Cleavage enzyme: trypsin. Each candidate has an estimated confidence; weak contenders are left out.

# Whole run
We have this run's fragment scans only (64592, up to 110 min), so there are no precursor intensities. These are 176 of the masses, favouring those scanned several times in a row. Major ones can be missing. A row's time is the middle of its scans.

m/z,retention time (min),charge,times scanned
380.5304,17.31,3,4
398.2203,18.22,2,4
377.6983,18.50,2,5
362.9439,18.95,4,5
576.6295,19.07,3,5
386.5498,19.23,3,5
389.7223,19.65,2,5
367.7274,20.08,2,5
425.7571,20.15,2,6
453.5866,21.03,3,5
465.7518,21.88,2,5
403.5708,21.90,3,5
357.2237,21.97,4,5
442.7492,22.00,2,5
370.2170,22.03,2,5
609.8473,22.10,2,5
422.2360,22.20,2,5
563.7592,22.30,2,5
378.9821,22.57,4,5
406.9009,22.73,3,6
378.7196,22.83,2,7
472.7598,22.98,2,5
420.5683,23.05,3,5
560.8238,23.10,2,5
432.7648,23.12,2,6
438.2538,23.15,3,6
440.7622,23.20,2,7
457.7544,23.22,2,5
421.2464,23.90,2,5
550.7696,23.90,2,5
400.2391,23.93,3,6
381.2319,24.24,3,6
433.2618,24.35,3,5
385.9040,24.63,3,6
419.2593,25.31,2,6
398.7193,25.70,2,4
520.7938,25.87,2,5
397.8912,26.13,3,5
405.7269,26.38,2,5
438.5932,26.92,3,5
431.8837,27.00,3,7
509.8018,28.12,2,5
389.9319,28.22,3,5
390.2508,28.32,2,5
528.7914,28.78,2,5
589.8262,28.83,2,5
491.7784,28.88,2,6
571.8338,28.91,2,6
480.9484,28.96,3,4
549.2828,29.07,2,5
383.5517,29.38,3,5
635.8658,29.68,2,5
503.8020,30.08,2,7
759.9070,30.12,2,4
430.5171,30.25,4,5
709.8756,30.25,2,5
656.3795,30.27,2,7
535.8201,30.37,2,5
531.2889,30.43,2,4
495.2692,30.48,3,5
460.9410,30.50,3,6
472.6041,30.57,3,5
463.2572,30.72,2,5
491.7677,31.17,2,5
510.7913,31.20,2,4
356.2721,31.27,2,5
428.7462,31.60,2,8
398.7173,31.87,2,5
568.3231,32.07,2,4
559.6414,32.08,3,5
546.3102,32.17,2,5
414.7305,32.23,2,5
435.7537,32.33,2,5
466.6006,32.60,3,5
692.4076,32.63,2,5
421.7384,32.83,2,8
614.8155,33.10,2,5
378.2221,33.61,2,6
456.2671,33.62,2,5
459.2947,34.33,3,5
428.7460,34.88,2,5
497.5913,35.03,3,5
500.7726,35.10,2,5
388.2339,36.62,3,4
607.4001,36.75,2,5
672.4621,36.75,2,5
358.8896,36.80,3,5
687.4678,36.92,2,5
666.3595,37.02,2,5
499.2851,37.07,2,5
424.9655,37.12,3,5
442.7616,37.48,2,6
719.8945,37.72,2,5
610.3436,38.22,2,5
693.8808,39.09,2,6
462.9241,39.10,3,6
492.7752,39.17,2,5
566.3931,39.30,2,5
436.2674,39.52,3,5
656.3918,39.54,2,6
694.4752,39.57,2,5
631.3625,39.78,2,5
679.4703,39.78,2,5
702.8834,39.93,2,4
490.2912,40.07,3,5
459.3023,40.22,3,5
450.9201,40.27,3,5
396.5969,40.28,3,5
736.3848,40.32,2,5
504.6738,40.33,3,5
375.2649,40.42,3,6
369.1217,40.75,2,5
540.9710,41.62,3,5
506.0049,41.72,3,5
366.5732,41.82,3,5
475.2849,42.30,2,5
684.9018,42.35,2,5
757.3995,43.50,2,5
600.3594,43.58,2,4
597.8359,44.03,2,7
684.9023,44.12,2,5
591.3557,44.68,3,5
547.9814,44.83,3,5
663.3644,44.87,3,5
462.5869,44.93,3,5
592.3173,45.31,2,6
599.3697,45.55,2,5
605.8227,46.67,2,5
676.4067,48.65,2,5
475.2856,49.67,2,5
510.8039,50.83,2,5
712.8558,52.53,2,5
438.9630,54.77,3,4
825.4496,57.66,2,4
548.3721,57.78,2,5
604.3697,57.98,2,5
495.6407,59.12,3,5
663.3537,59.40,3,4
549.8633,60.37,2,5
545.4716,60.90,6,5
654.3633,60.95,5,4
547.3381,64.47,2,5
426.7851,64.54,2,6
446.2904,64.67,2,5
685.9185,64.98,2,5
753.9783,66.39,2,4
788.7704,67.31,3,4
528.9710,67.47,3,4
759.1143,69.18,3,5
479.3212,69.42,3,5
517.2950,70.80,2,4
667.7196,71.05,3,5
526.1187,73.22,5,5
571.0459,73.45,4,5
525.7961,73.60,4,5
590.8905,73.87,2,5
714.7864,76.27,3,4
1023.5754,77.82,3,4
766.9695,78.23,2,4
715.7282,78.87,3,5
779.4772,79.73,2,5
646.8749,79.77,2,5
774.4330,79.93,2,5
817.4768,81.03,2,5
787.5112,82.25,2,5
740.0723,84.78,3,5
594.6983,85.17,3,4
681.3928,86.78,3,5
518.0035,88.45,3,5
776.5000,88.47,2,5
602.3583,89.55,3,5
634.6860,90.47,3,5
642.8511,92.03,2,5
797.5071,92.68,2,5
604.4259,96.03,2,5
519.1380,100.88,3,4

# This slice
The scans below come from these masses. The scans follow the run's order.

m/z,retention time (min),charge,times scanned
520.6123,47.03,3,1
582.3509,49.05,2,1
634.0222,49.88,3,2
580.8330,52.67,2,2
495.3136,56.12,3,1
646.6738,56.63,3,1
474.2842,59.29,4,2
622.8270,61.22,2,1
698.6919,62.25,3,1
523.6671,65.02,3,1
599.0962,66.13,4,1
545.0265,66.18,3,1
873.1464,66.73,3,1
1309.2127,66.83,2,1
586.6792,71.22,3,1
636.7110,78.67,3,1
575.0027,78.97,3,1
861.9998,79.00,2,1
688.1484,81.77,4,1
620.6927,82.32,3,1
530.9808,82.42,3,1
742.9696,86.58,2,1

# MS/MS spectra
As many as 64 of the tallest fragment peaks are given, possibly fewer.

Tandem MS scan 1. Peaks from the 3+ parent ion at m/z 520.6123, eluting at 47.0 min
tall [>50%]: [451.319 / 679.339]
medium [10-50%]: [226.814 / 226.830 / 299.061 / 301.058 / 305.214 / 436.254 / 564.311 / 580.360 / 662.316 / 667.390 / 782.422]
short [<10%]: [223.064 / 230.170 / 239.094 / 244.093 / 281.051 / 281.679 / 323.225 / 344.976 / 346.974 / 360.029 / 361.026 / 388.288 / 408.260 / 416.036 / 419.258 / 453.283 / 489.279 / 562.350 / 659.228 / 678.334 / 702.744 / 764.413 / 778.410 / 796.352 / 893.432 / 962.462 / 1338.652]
Ions assigned: 244.093: internal QD, 281.679: y2-H2O^2+, 305.214: tag ion, 408.260: a1, 436.254: b1, 451.319: y1, 562.350: y2-H2O, 564.311: b2, 580.360: y2, 662.316: b3-NH3, 667.390: y3, 679.339: b3, 764.413: y4-H2O, 778.410: b4, 782.422: y4, 893.432: b5, 962.462: b6-H2O
ID: [TMTpro]-MQDVDSEK[TMTpro], probability 0.99

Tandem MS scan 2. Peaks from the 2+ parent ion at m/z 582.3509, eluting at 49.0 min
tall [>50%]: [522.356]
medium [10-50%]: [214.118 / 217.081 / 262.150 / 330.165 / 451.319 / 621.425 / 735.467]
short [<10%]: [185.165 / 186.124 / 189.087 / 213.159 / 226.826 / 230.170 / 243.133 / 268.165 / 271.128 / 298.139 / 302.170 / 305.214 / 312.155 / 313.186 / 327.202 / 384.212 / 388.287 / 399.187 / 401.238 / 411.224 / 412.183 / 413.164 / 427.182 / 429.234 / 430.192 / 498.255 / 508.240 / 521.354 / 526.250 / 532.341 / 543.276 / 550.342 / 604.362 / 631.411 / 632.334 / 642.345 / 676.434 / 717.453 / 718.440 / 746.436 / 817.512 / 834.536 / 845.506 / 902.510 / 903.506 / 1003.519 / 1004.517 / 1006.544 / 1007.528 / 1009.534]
Ions assigned: 185.165: internal LV-CO, 186.124: internal VN-CO, 189.087: a2, 213.159: internal LV, 214.118: internal VN, 217.081: b2, 243.133: internal EL, 302.170: a3, 305.214: tag ion, 312.155: b3-H2O, 313.186: internal VNV, 327.202: internal LVN, 330.165: b3, 401.238: a4, 411.224: b4-H2O, 429.234: b4, 451.319: y1, 522.356: y2, 526.250: b5-NH3, 543.276: b5, 621.425: y3, 642.345: b6, 717.453: y4-H2O, 718.440: y4-NH3, 735.467: y4, 817.512: y5-NH3, 834.536: y5
ID: SELVNVAK[TMTpro], probability 0.99

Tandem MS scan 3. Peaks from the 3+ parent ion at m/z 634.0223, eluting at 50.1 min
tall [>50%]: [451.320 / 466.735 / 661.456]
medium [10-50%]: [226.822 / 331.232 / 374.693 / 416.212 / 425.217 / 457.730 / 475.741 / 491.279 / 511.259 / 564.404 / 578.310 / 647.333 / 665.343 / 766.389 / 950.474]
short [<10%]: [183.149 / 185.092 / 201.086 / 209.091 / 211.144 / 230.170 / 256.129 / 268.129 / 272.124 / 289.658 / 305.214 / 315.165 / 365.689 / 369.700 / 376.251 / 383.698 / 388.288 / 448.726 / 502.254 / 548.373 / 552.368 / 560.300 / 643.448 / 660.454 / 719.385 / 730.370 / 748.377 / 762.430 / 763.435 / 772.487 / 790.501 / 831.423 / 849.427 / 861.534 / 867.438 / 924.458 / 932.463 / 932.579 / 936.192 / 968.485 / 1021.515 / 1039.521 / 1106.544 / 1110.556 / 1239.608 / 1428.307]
Ions assigned: 183.149: internal PL-CO, 201.086: internal AE, 211.144: internal PL, 272.124: internal AAE, 305.214: tag ion, 331.232: y3^2+, 376.251: b1, 451.320: y1, 491.279: b2, 560.300: b3-H2O, 564.404: y2, 578.310: b3, 643.448: y3-H2O, 647.333: b4-H2O, 661.456: y3, 665.343: b4, 748.377: b5-H2O, 766.389: b5, 772.487: y4-H2O, 790.501: y4, 849.427: b6-H2O, 861.534: y5, 867.438: b6, 932.579: y6, 950.474: b7-H2O, 968.485: b7, 1021.515: b8-H2O, 1039.521: b8, 1110.556: b9, 1239.608: b10
ID: [TMTpro]-AN[Deamidated]SSTTTAAEPLK[TMTpro], probability 0.99

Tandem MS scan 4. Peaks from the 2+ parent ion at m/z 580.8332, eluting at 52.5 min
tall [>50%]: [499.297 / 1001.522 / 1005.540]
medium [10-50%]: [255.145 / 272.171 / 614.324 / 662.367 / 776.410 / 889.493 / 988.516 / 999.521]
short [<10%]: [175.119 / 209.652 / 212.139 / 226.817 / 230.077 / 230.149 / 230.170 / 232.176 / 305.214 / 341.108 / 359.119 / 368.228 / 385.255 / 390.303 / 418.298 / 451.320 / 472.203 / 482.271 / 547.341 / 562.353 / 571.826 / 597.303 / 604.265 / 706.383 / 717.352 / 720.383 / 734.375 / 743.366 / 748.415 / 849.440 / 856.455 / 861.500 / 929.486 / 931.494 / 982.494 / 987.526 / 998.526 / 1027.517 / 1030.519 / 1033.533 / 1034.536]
Ions assigned: 175.119: y1, 230.077: internal DN, 255.145: y2-NH3, 272.171: y2, 305.214: tag ion, 341.108: internal EDN-H2O, 359.119: internal EDN, 368.228: y3-NH3, 385.255: y3, 390.303: a1, 418.298: b1, 472.203: internal EDNL, 482.271: y4-NH3, 499.297: y4, 547.341: b2, 571.826: parent-H2O^2+, 597.303: y5-NH3, 614.324: y5, 662.367: b3, 743.366: y6, 748.415: a4, 776.410: b4, 861.500: a5, 889.493: b5
ID: [TMTpro]-LEDNLPR, probability 0.99

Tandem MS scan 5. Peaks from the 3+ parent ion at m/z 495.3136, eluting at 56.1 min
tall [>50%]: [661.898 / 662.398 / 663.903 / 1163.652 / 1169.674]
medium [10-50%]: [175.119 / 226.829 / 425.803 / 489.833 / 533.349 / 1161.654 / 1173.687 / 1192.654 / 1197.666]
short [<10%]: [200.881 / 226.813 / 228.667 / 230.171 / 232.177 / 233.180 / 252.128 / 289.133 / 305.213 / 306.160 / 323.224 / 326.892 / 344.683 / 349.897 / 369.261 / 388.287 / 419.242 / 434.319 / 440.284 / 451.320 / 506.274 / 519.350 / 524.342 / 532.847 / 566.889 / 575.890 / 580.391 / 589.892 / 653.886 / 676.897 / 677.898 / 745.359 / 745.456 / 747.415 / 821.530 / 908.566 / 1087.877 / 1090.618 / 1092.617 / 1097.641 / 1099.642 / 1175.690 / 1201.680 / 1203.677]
Ions assigned: 175.119: y1, 289.133: y2-NH3, 305.213: tag ion, 306.160: y2, 369.261: b1^2+, 419.242: y3, 425.803: b2^2+, 489.833: b3^2+, 506.274: y4, 524.342: b4-H2O^2+, 533.349: b4^2+, 589.892: b5^2+, 747.415: y6
ID: [TMTpro]-K[TMTpro]LQSIMR, probability 0.99

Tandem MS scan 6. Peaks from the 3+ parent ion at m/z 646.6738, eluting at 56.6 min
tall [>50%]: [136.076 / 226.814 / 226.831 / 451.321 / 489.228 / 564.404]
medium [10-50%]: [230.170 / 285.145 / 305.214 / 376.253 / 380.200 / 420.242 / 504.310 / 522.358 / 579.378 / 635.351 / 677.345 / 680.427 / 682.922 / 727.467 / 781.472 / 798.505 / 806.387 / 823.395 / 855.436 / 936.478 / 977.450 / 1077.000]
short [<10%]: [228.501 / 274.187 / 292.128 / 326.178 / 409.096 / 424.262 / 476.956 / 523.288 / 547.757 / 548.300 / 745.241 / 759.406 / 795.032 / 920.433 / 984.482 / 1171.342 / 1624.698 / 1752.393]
Ions assigned: 136.076: immonium Y, 292.128: internal GYA, 305.214: tag ion, 420.242: b1, 451.321: y1, 548.300: b2, 564.404: y2, 677.345: b3, 727.467: y3, 781.472: y4-NH3, 798.505: y4, 806.387: b4, 920.433: b5, 977.450: b6
ID: [TMTpro]-DQEENGYAYIK[TMTpro], probability 0.99

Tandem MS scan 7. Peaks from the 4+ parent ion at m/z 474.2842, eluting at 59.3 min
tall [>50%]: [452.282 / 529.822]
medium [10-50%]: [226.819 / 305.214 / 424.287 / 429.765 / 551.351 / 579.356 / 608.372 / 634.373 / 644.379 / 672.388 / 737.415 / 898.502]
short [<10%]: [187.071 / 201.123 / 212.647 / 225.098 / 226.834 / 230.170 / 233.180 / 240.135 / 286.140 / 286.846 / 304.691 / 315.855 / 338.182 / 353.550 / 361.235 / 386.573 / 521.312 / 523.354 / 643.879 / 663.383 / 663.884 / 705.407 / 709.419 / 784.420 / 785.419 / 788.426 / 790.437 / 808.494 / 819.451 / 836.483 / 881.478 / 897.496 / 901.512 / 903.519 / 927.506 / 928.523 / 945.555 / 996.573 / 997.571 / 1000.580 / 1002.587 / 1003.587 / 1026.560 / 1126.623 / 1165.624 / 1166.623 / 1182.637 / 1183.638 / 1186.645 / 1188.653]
Ions assigned: 187.071: internal GE, 201.123: internal LS, 225.098: internal SH, 286.140: internal VGE, 286.846: y4^3+, 305.214: tag ion, 315.855: y5^3+, 338.182: internal LSH, 353.550: y6^3+, 361.235: y3^2+, 386.573: y7^3+, 424.287: a1, 429.765: y4^2+, 452.282: b1, 521.312: y6-NH3^2+, 523.354: a2, 529.822: y6^2+, 551.351: b2, 579.356: y7^2+, 608.372: b3, 643.879: y8^2+, 663.383: y9-H2O^2+, 663.884: y9-H2O^2+ M+1, 672.388: y9^2+, 709.419: a4, 737.415: b4, 836.483: b5, 928.523: y5-NH3, 945.555: y5
ID: [TMTpro]-FVGEVLSHNK[TMTpro]R, probability 0.99

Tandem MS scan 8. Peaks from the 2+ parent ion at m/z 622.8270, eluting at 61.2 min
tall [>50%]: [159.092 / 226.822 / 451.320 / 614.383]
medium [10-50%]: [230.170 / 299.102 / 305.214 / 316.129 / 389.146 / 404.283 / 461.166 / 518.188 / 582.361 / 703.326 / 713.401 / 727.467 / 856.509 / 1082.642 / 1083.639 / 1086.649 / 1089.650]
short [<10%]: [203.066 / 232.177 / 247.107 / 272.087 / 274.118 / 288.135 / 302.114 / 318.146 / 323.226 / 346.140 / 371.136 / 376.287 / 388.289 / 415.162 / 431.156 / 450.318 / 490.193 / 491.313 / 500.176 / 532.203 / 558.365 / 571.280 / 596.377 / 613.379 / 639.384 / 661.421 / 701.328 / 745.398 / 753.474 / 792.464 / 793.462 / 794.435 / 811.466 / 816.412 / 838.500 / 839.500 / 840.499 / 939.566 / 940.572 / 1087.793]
Ions assigned: 159.092: immonium W, 203.066: b2, 274.118: internal DW-CO, 288.135: internal WE-CO, 302.114: internal DW, 305.214: tag ion, 316.129: internal WE, 371.136: b3-H2O, 389.146: b3, 431.156: internal DWE, 451.320: y1, 490.193: a4, 500.176: b4-H2O, 518.188: b4, 614.383: y2, 727.467: y3, 838.500: y4-H2O, 856.509: y4
ID: SDWEIYK[TMTpro], probability 0.98

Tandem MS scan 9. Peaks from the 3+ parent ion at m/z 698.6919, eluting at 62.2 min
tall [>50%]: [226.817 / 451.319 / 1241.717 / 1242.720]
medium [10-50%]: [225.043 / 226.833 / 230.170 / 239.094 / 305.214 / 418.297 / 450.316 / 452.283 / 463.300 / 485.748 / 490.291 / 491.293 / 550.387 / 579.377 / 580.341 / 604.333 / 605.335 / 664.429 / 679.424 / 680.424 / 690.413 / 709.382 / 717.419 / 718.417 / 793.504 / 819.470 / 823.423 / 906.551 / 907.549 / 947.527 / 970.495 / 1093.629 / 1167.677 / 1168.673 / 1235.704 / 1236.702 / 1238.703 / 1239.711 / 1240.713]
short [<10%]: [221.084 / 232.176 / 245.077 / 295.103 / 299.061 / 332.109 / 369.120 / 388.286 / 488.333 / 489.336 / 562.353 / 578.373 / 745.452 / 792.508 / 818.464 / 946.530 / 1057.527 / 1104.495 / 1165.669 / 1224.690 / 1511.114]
Ions assigned: 305.214: tag ion, 332.109: internal SED, 451.319: y1, 452.283: b1, 550.387: y2, 580.341: b2, 664.429: y3, 709.382: b3, 823.423: b4, 970.495: b5, 1057.527: b6
ID: [TMTpro]-FQENFSEDENVK[TMTpro], probability 0.99

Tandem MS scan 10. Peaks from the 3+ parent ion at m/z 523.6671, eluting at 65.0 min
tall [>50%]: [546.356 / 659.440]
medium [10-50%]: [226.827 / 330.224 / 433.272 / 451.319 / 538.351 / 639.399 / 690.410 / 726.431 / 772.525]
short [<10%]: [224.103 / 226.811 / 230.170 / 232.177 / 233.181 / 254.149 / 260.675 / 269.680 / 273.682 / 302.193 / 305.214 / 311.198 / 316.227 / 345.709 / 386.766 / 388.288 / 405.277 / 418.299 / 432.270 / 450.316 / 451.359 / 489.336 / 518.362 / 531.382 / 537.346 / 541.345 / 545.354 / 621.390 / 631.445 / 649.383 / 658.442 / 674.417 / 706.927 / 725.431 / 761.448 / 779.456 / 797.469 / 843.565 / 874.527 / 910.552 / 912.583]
Ions assigned: 260.675: y2-H2O^2+, 269.680: y2^2+, 305.214: tag ion, 311.198: y3-H2O^2+, 405.277: a1, 433.272: b1, 451.319: y1, 518.362: a2, 538.351: y2, 546.356: b2, 621.390: y3-H2O, 631.445: a3, 639.399: y3, 659.440: b3, 726.431: y4, 772.525: b4, 779.456: y5-H2O, 797.469: y5, 843.565: b5, 910.552: y6, 912.583: b6-H2O
ID: [TMTpro]-QLILASTSK[TMTpro], probability 0.99

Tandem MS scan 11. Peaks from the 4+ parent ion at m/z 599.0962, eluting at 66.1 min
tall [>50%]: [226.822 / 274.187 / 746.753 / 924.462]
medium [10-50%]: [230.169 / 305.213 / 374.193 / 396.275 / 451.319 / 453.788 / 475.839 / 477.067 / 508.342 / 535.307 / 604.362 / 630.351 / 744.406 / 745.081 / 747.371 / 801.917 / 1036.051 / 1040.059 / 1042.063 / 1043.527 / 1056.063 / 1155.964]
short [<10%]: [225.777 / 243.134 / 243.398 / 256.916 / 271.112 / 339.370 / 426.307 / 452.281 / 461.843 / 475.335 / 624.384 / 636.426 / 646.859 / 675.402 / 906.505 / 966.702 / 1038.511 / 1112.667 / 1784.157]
Ions assigned: 226.822: y3^3+, 305.213: tag ion, 396.275: y4^2+, 453.788: y5^2+, 604.362: b3, 624.384: y8^2+, 630.351: b9^2+, 675.402: b4, 744.406: b11^2+, 801.917: b12^2+
ID: [TMTpro]-EAVAERDAIIDDLK[TMTpro]AR, probability 0.90

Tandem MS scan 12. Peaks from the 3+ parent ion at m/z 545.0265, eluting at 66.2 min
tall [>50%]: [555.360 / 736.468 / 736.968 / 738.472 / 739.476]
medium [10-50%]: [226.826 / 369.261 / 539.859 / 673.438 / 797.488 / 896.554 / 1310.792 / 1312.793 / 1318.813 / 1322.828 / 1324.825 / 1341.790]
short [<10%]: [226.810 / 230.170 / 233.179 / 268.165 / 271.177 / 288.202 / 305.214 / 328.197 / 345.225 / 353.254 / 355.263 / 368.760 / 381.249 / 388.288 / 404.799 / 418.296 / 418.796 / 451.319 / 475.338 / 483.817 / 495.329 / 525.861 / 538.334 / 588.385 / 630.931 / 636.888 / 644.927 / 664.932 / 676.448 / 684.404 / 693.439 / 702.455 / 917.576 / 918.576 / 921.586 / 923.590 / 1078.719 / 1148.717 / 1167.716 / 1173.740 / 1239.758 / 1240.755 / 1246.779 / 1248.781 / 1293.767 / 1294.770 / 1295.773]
Ions assigned: 268.165: internal PLG, 271.177: y2-NH3, 288.202: y2, 305.214: tag ion, 328.197: y3-NH3, 345.225: y3, 369.261: b1^2+, 381.249: internal PLGI, 418.796: b2^2+, 475.338: b3^2+, 538.334: y5-NH3, 539.859: b4^2+, 555.360: y5, 588.385: b5^2+, 644.927: b6^2+, 673.438: b7^2+, 684.404: y6, 797.488: y7, 896.554: y8, 1078.719: b4
ID: [TMTpro]-K[TMTpro]VLEPLGIR, probability 0.60; alternatively [TMTpro]-K[TMTpro]VLEPLGLR, probability 0.35
The I/L forms fit the peaks equally well.

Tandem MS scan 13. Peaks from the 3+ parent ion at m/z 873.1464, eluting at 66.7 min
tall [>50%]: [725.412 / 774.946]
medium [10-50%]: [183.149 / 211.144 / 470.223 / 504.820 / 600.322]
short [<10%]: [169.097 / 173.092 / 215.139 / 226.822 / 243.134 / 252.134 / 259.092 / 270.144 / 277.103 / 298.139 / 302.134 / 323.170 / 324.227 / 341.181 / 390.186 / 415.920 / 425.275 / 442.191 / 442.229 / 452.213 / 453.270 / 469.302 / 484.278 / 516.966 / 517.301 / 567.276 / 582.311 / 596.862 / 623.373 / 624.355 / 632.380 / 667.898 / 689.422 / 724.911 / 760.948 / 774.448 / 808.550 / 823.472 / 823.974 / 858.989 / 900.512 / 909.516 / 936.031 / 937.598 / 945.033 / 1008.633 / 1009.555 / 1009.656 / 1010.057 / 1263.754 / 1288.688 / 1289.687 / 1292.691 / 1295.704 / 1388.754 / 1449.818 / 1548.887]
Ions assigned: 169.097: internal AP, 173.092: internal AT, 183.149: internal PI-CO, 211.144: internal PI, 215.139: internal IE-CO, 243.134: internal IE, 252.134: internal PAT-H2O, 259.092: y2-H2O, 270.144: internal PAT, 277.103: y2, 298.139: internal EAP, 302.134: internal TAE, 324.227: internal PII, 341.181: internal PATA, 390.186: y3, 442.191: internal PSAAD, 453.270: internal EPII, 469.302: b3^2+, 470.223: internal PATAE, 504.820: b4^2+, 567.276: internal PATAEP, 582.311: y5-H2O, 596.862: b6^2+, 600.322: y5, 623.373: b7-H2O^2+, 632.380: b7^2+, 667.898: b8^2+, 725.412: b9^2+, 774.946: b10^2+, 808.550: b2, 823.472: b11^2+, 823.974: b11^2+ M+1, 858.989: b12^2+, 900.512: b13-H2O^2+, 909.516: b13^2+, 936.031: b14-H2O^2+, 937.598: b3, 945.033: b14^2+, 1008.633: b4, 1009.555: b15^2+, 1010.057: b15^2+ M+1, 1263.754: b7, 1449.818: b9, 1548.887: b10
ID: [TMTpro]-K[TMTpro]AEAPSAADVPATAEPIIEE, probability 0.99

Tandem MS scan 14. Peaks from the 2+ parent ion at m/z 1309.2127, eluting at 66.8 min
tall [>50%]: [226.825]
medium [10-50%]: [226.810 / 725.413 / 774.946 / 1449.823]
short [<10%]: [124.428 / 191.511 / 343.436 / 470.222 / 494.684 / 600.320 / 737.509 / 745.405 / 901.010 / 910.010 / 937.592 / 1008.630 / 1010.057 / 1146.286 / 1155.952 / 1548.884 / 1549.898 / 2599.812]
The same neutral mass as scan 13, in a different charge state and at about the same time. The peaks in common include that scan's b3, b4, b9, b10, b10^2+ and y5.
Ions assigned: 470.222: internal PATAE, 600.320: y5, 737.509: b1, 774.946: b10^2+, 937.592: b3, 1008.630: b4, 1449.823: b9, 1548.884: b10, 1549.898: b10 M+1
ID: [TMTpro]-K[TMTpro]AEAPSAADVPATAEPIIEE, probability 0.90

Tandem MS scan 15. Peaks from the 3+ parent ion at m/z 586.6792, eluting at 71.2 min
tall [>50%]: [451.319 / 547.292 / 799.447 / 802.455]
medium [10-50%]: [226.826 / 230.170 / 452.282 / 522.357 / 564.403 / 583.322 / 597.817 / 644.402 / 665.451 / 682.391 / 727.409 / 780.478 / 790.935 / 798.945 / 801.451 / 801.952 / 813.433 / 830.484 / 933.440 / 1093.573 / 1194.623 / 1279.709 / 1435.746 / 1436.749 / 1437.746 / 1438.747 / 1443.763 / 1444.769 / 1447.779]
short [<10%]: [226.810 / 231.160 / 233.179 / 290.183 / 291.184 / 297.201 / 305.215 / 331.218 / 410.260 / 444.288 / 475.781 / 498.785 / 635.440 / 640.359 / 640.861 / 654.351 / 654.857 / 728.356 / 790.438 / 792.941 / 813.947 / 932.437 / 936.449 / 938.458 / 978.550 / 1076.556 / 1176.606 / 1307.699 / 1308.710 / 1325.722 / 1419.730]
Ions assigned: 231.160: b1^2+, 305.215: tag ion, 331.218: b3^2+, 451.319: y1, 547.292: b6^2+, 564.403: y2, 597.817: b7^2+, 640.359: y8-H2O^2+, 640.861: y8-H2O^2+ M+1, 644.402: b3-NH3, 654.351: b8^2+, 654.857: b8^2+ M+1, 665.451: y3, 780.478: y4, 830.484: b4-NH3, 978.550: b5, 1076.556: b6-NH3, 1093.573: b6, 1176.606: b7-H2O, 1194.623: b7, 1279.709: y8-H2O, 1307.699: b8, 1308.710: b8 M+1
ID: [TMTpro]-RLSWMDTIK[TMTpro], probability 0.99

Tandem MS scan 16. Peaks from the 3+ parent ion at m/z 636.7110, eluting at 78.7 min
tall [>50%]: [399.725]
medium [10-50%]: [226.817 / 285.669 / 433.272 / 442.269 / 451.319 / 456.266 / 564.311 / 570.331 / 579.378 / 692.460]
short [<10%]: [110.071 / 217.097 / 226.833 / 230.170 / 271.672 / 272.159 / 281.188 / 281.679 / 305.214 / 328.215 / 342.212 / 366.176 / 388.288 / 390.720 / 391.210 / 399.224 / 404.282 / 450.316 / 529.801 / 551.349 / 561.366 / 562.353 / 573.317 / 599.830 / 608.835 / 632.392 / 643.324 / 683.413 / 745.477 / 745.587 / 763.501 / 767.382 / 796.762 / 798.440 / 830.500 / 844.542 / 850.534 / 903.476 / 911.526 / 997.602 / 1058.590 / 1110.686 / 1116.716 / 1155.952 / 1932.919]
Ions assigned: 110.071: immonium H, 272.159: internal SAL, 281.679: y2-NH3^2+, 285.669: b2^2+, 305.214: tag ion, 342.212: b3^2+, 366.176: internal HLD, 390.720: b4-H2O^2+, 391.210: b4-NH3^2+, 399.725: b4^2+, 433.272: b1, 451.319: y1, 456.266: b5^2+, 529.801: b6^2+, 561.366: y2-H2O, 562.353: y2-NH3, 564.311: b7-H2O^2+, 570.331: b2, 573.317: b7^2+, 579.378: y2, 599.830: b8-H2O^2+, 608.835: b8^2+, 683.413: b3, 692.460: y3, 763.501: y4, 798.440: b4, 850.534: y5, 911.526: b5, 997.602: y6, 1058.590: b6, 1110.686: y7
ID: [TMTpro]-QHLDIFSALQK[TMTpro], probability 0.99

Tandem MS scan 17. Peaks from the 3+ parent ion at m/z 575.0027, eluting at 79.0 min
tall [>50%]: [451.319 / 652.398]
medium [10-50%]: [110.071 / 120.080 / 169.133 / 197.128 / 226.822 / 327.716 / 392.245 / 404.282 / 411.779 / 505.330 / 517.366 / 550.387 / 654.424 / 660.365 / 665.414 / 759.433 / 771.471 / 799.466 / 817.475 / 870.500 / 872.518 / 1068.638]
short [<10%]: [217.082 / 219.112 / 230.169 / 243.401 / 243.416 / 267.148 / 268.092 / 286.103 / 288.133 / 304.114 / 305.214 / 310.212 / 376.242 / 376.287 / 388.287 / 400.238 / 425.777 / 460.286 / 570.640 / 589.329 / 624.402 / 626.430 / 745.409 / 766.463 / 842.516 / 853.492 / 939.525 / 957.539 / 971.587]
Ions assigned: 120.080: immonium F, 217.082: internal TD, 219.112: internal FA, 286.103: internal STD-H2O, 304.114: internal STD, 305.214: tag ion, 392.245: b1, 451.319: y1, 505.330: b2, 550.387: y2, 624.402: a3, 652.398: b3, 665.414: y3, 766.463: y4, 771.471: a4, 799.466: b4, 853.492: y5, 870.500: b5, 939.525: b6-H2O, 957.539: b6
ID: [TMTpro]-SIFFASTDVK[TMTpro], probability 0.99
Likely also present: [TMTpro]-VLHPVLVAEALTR, 3+, precursor 574.69. Ions: 460.286: y4, 517.366: b2, 589.329: y5, 654.424: b3, 660.365: y6, 759.433: y7, 872.518: y8, 971.587: y9, 1068.638: y10

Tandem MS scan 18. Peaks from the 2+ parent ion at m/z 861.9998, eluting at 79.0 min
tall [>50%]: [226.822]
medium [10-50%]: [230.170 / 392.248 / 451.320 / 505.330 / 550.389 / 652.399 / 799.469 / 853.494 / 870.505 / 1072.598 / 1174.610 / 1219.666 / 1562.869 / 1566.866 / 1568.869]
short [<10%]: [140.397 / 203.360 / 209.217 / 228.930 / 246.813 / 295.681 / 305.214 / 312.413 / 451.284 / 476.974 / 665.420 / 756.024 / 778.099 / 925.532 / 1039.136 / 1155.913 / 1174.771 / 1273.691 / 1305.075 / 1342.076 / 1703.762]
The same neutral mass as scan 17, in a different charge state and at about the same time. Recurring here: that scan's b2, b3, b4, b5, y1, y2, y3 and y5.
Ions assigned: 305.214: tag ion, 392.248: b1, 451.320: y1, 505.330: b2, 550.389: y2, 652.399: b3, 665.420: y3, 799.469: b4, 853.494: y5, 870.505: b5
ID: [TMTpro]-SIFFASTDVK[TMTpro], probability 0.99

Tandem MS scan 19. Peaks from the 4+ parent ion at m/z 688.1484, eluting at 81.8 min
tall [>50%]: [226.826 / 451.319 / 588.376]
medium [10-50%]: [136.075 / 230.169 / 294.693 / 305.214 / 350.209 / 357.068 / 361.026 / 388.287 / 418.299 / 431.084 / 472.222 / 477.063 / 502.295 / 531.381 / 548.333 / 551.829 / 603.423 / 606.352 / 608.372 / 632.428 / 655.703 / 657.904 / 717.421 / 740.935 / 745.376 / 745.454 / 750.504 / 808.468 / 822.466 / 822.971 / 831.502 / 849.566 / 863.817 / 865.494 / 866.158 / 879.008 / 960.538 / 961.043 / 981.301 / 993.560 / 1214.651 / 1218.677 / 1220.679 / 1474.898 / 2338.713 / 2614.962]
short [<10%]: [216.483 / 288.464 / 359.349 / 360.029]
Ions assigned: 136.075: immonium Y, 294.693: y2^2+, 305.214: tag ion, 350.209: y3-H2O^2+, 418.299: b1, 451.319: y1, 531.381: b2, 588.376: y2, 606.352: y9^3+, 632.428: b3, 717.421: y3, 740.935: b7^2+, 822.466: b8^2+, 822.971: b8^2+ M+1, 879.008: b9^2+, 960.538: b10^2+, 961.043: b10^2+ M+1, 993.560: y5
ID: [TMTpro]-LITWDDK[TMTpro]YLYLEHK[TMTpro], probability 0.99

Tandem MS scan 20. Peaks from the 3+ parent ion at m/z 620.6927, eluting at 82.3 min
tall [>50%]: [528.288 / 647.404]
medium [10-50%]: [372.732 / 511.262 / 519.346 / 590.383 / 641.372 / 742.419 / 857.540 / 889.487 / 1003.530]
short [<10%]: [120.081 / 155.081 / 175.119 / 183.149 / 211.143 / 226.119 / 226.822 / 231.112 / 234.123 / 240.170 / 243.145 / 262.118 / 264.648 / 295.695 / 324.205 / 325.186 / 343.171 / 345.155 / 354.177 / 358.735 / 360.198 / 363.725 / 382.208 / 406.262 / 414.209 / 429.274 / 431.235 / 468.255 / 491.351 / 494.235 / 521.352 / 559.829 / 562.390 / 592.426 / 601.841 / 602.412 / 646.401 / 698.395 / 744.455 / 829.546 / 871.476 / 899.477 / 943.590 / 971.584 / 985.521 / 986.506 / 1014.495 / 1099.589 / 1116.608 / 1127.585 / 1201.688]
Ions assigned: 120.081: immonium F, 155.081: internal GP, 175.119: y1, 183.149: internal PL-CO, 211.143: internal PL, 226.119: internal AGP, 234.123: internal NF-CO, 262.118: internal NF, 264.648: y5^2+, 325.186: internal PLN, 343.171: y3-NH3, 354.177: internal PAGQ, 360.198: y3, 382.208: internal GPLN, 406.262: b1, 414.209: y4-NH3, 431.235: y4, 491.351: a2, 511.262: y5-NH3, 519.346: b2, 528.288: y5, 562.390: a3, 590.383: b3, 641.372: y6, 647.404: b4, 742.419: y7, 744.455: b5, 829.546: a6, 857.540: b6, 871.476: y8-H2O, 889.487: y8, 943.590: a7, 971.584: b7, 985.521: y9-H2O, 986.506: y9-NH3, 1003.530: y9, 1099.589: y10-NH3, 1116.608: y10, 1201.688: b9-H2O
ID: [TMTpro]-TLAGPLNFTLPAGQR, probability 0.99

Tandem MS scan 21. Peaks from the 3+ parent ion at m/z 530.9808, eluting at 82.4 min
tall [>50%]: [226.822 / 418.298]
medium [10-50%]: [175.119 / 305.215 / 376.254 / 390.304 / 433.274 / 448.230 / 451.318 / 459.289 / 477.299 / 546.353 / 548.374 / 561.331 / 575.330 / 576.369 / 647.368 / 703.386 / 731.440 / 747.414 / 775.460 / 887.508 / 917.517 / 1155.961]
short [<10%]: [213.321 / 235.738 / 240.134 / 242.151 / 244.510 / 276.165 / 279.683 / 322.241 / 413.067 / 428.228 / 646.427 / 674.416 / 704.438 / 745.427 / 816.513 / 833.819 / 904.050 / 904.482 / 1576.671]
Ions assigned: 175.119: y1, 276.165: y2, 305.215: tag ion, 376.254: b1, 428.228: internal IQW, 459.289: b2-H2O, 477.299: b2, 548.374: a3, 575.330: y4, 576.369: b3, 703.386: y5, 704.438: b4, 775.460: b5, 887.508: y7
ID: [TMTpro]-ATVQAIQWLTR, probability 0.99

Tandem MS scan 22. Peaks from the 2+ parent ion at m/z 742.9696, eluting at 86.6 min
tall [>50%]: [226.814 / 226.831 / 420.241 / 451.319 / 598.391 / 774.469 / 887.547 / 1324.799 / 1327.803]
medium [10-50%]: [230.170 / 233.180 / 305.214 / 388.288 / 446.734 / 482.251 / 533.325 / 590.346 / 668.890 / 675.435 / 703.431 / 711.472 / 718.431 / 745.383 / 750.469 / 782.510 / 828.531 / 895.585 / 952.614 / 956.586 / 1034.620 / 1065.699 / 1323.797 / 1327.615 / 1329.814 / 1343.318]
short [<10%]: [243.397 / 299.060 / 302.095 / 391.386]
Ions assigned: 305.214: tag ion, 420.241: b1, 451.319: y1, 533.325: b2, 590.346: b3, 598.391: y2, 675.435: a4, 703.431: b4, 711.472: y3, 774.469: b5, 782.510: y4, 887.547: b6, 895.585: y5, 952.614: y6, 1034.620: b7, 1065.699: y7
ID: [TMTpro]-DLGLALFK[TMTpro], probability 0.50; alternatively [TMTpro]-DLGLAIFK[TMTpro], probability 0.50
The I/L forms fit the peaks equally well.

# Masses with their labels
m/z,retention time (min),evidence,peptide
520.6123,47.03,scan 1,[TMTpro]-MQDVDSEK[TMTpro]
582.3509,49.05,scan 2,SELVNVAK[TMTpro]
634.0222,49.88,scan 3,[TMTpro]-AN[Deamidated]SSTTTAAEPLK[TMTpro]
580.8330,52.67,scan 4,[TMTpro]-LEDNLPR
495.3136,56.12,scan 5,[TMTpro]-K[TMTpro]LQSIMR
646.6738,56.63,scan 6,[TMTpro]-DQEENGYAYIK[TMTpro]
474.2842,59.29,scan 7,[TMTpro]-FVGEVLSHNK[TMTpro]R
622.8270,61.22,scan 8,SDWEIYK[TMTpro]
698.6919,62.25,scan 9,[TMTpro]-FQENFSEDENVK[TMTpro]
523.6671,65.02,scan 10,[TMTpro]-QLILASTSK[TMTpro]
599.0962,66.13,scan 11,[TMTpro]-EAVAERDAIIDDLK[TMTpro]AR
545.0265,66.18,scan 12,[TMTpro]-K[TMTpro]VLEPLGIR (I or L uncertain)
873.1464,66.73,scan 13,[TMTpro]-K[TMTpro]AEAPSAADVPATAEPIIEE
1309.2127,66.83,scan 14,[TMTpro]-K[TMTpro]AEAPSAADVPATAEPIIEE
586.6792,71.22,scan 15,[TMTpro]-RLSWMDTIK[TMTpro]
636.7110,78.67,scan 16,[TMTpro]-QHLDIFSALQK[TMTpro]
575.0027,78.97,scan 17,[TMTpro]-SIFFASTDVK[TMTpro]
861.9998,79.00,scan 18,[TMTpro]-SIFFASTDVK[TMTpro]
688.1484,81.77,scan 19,[TMTpro]-LITWDDK[TMTpro]YLYLEHK[TMTpro]
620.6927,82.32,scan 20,[TMTpro]-TLAGPLNFTLPAGQR
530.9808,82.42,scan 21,[TMTpro]-ATVQAIQWLTR
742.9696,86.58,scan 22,[TMTpro]-DLGLALFK[TMTpro] (I or L uncertain)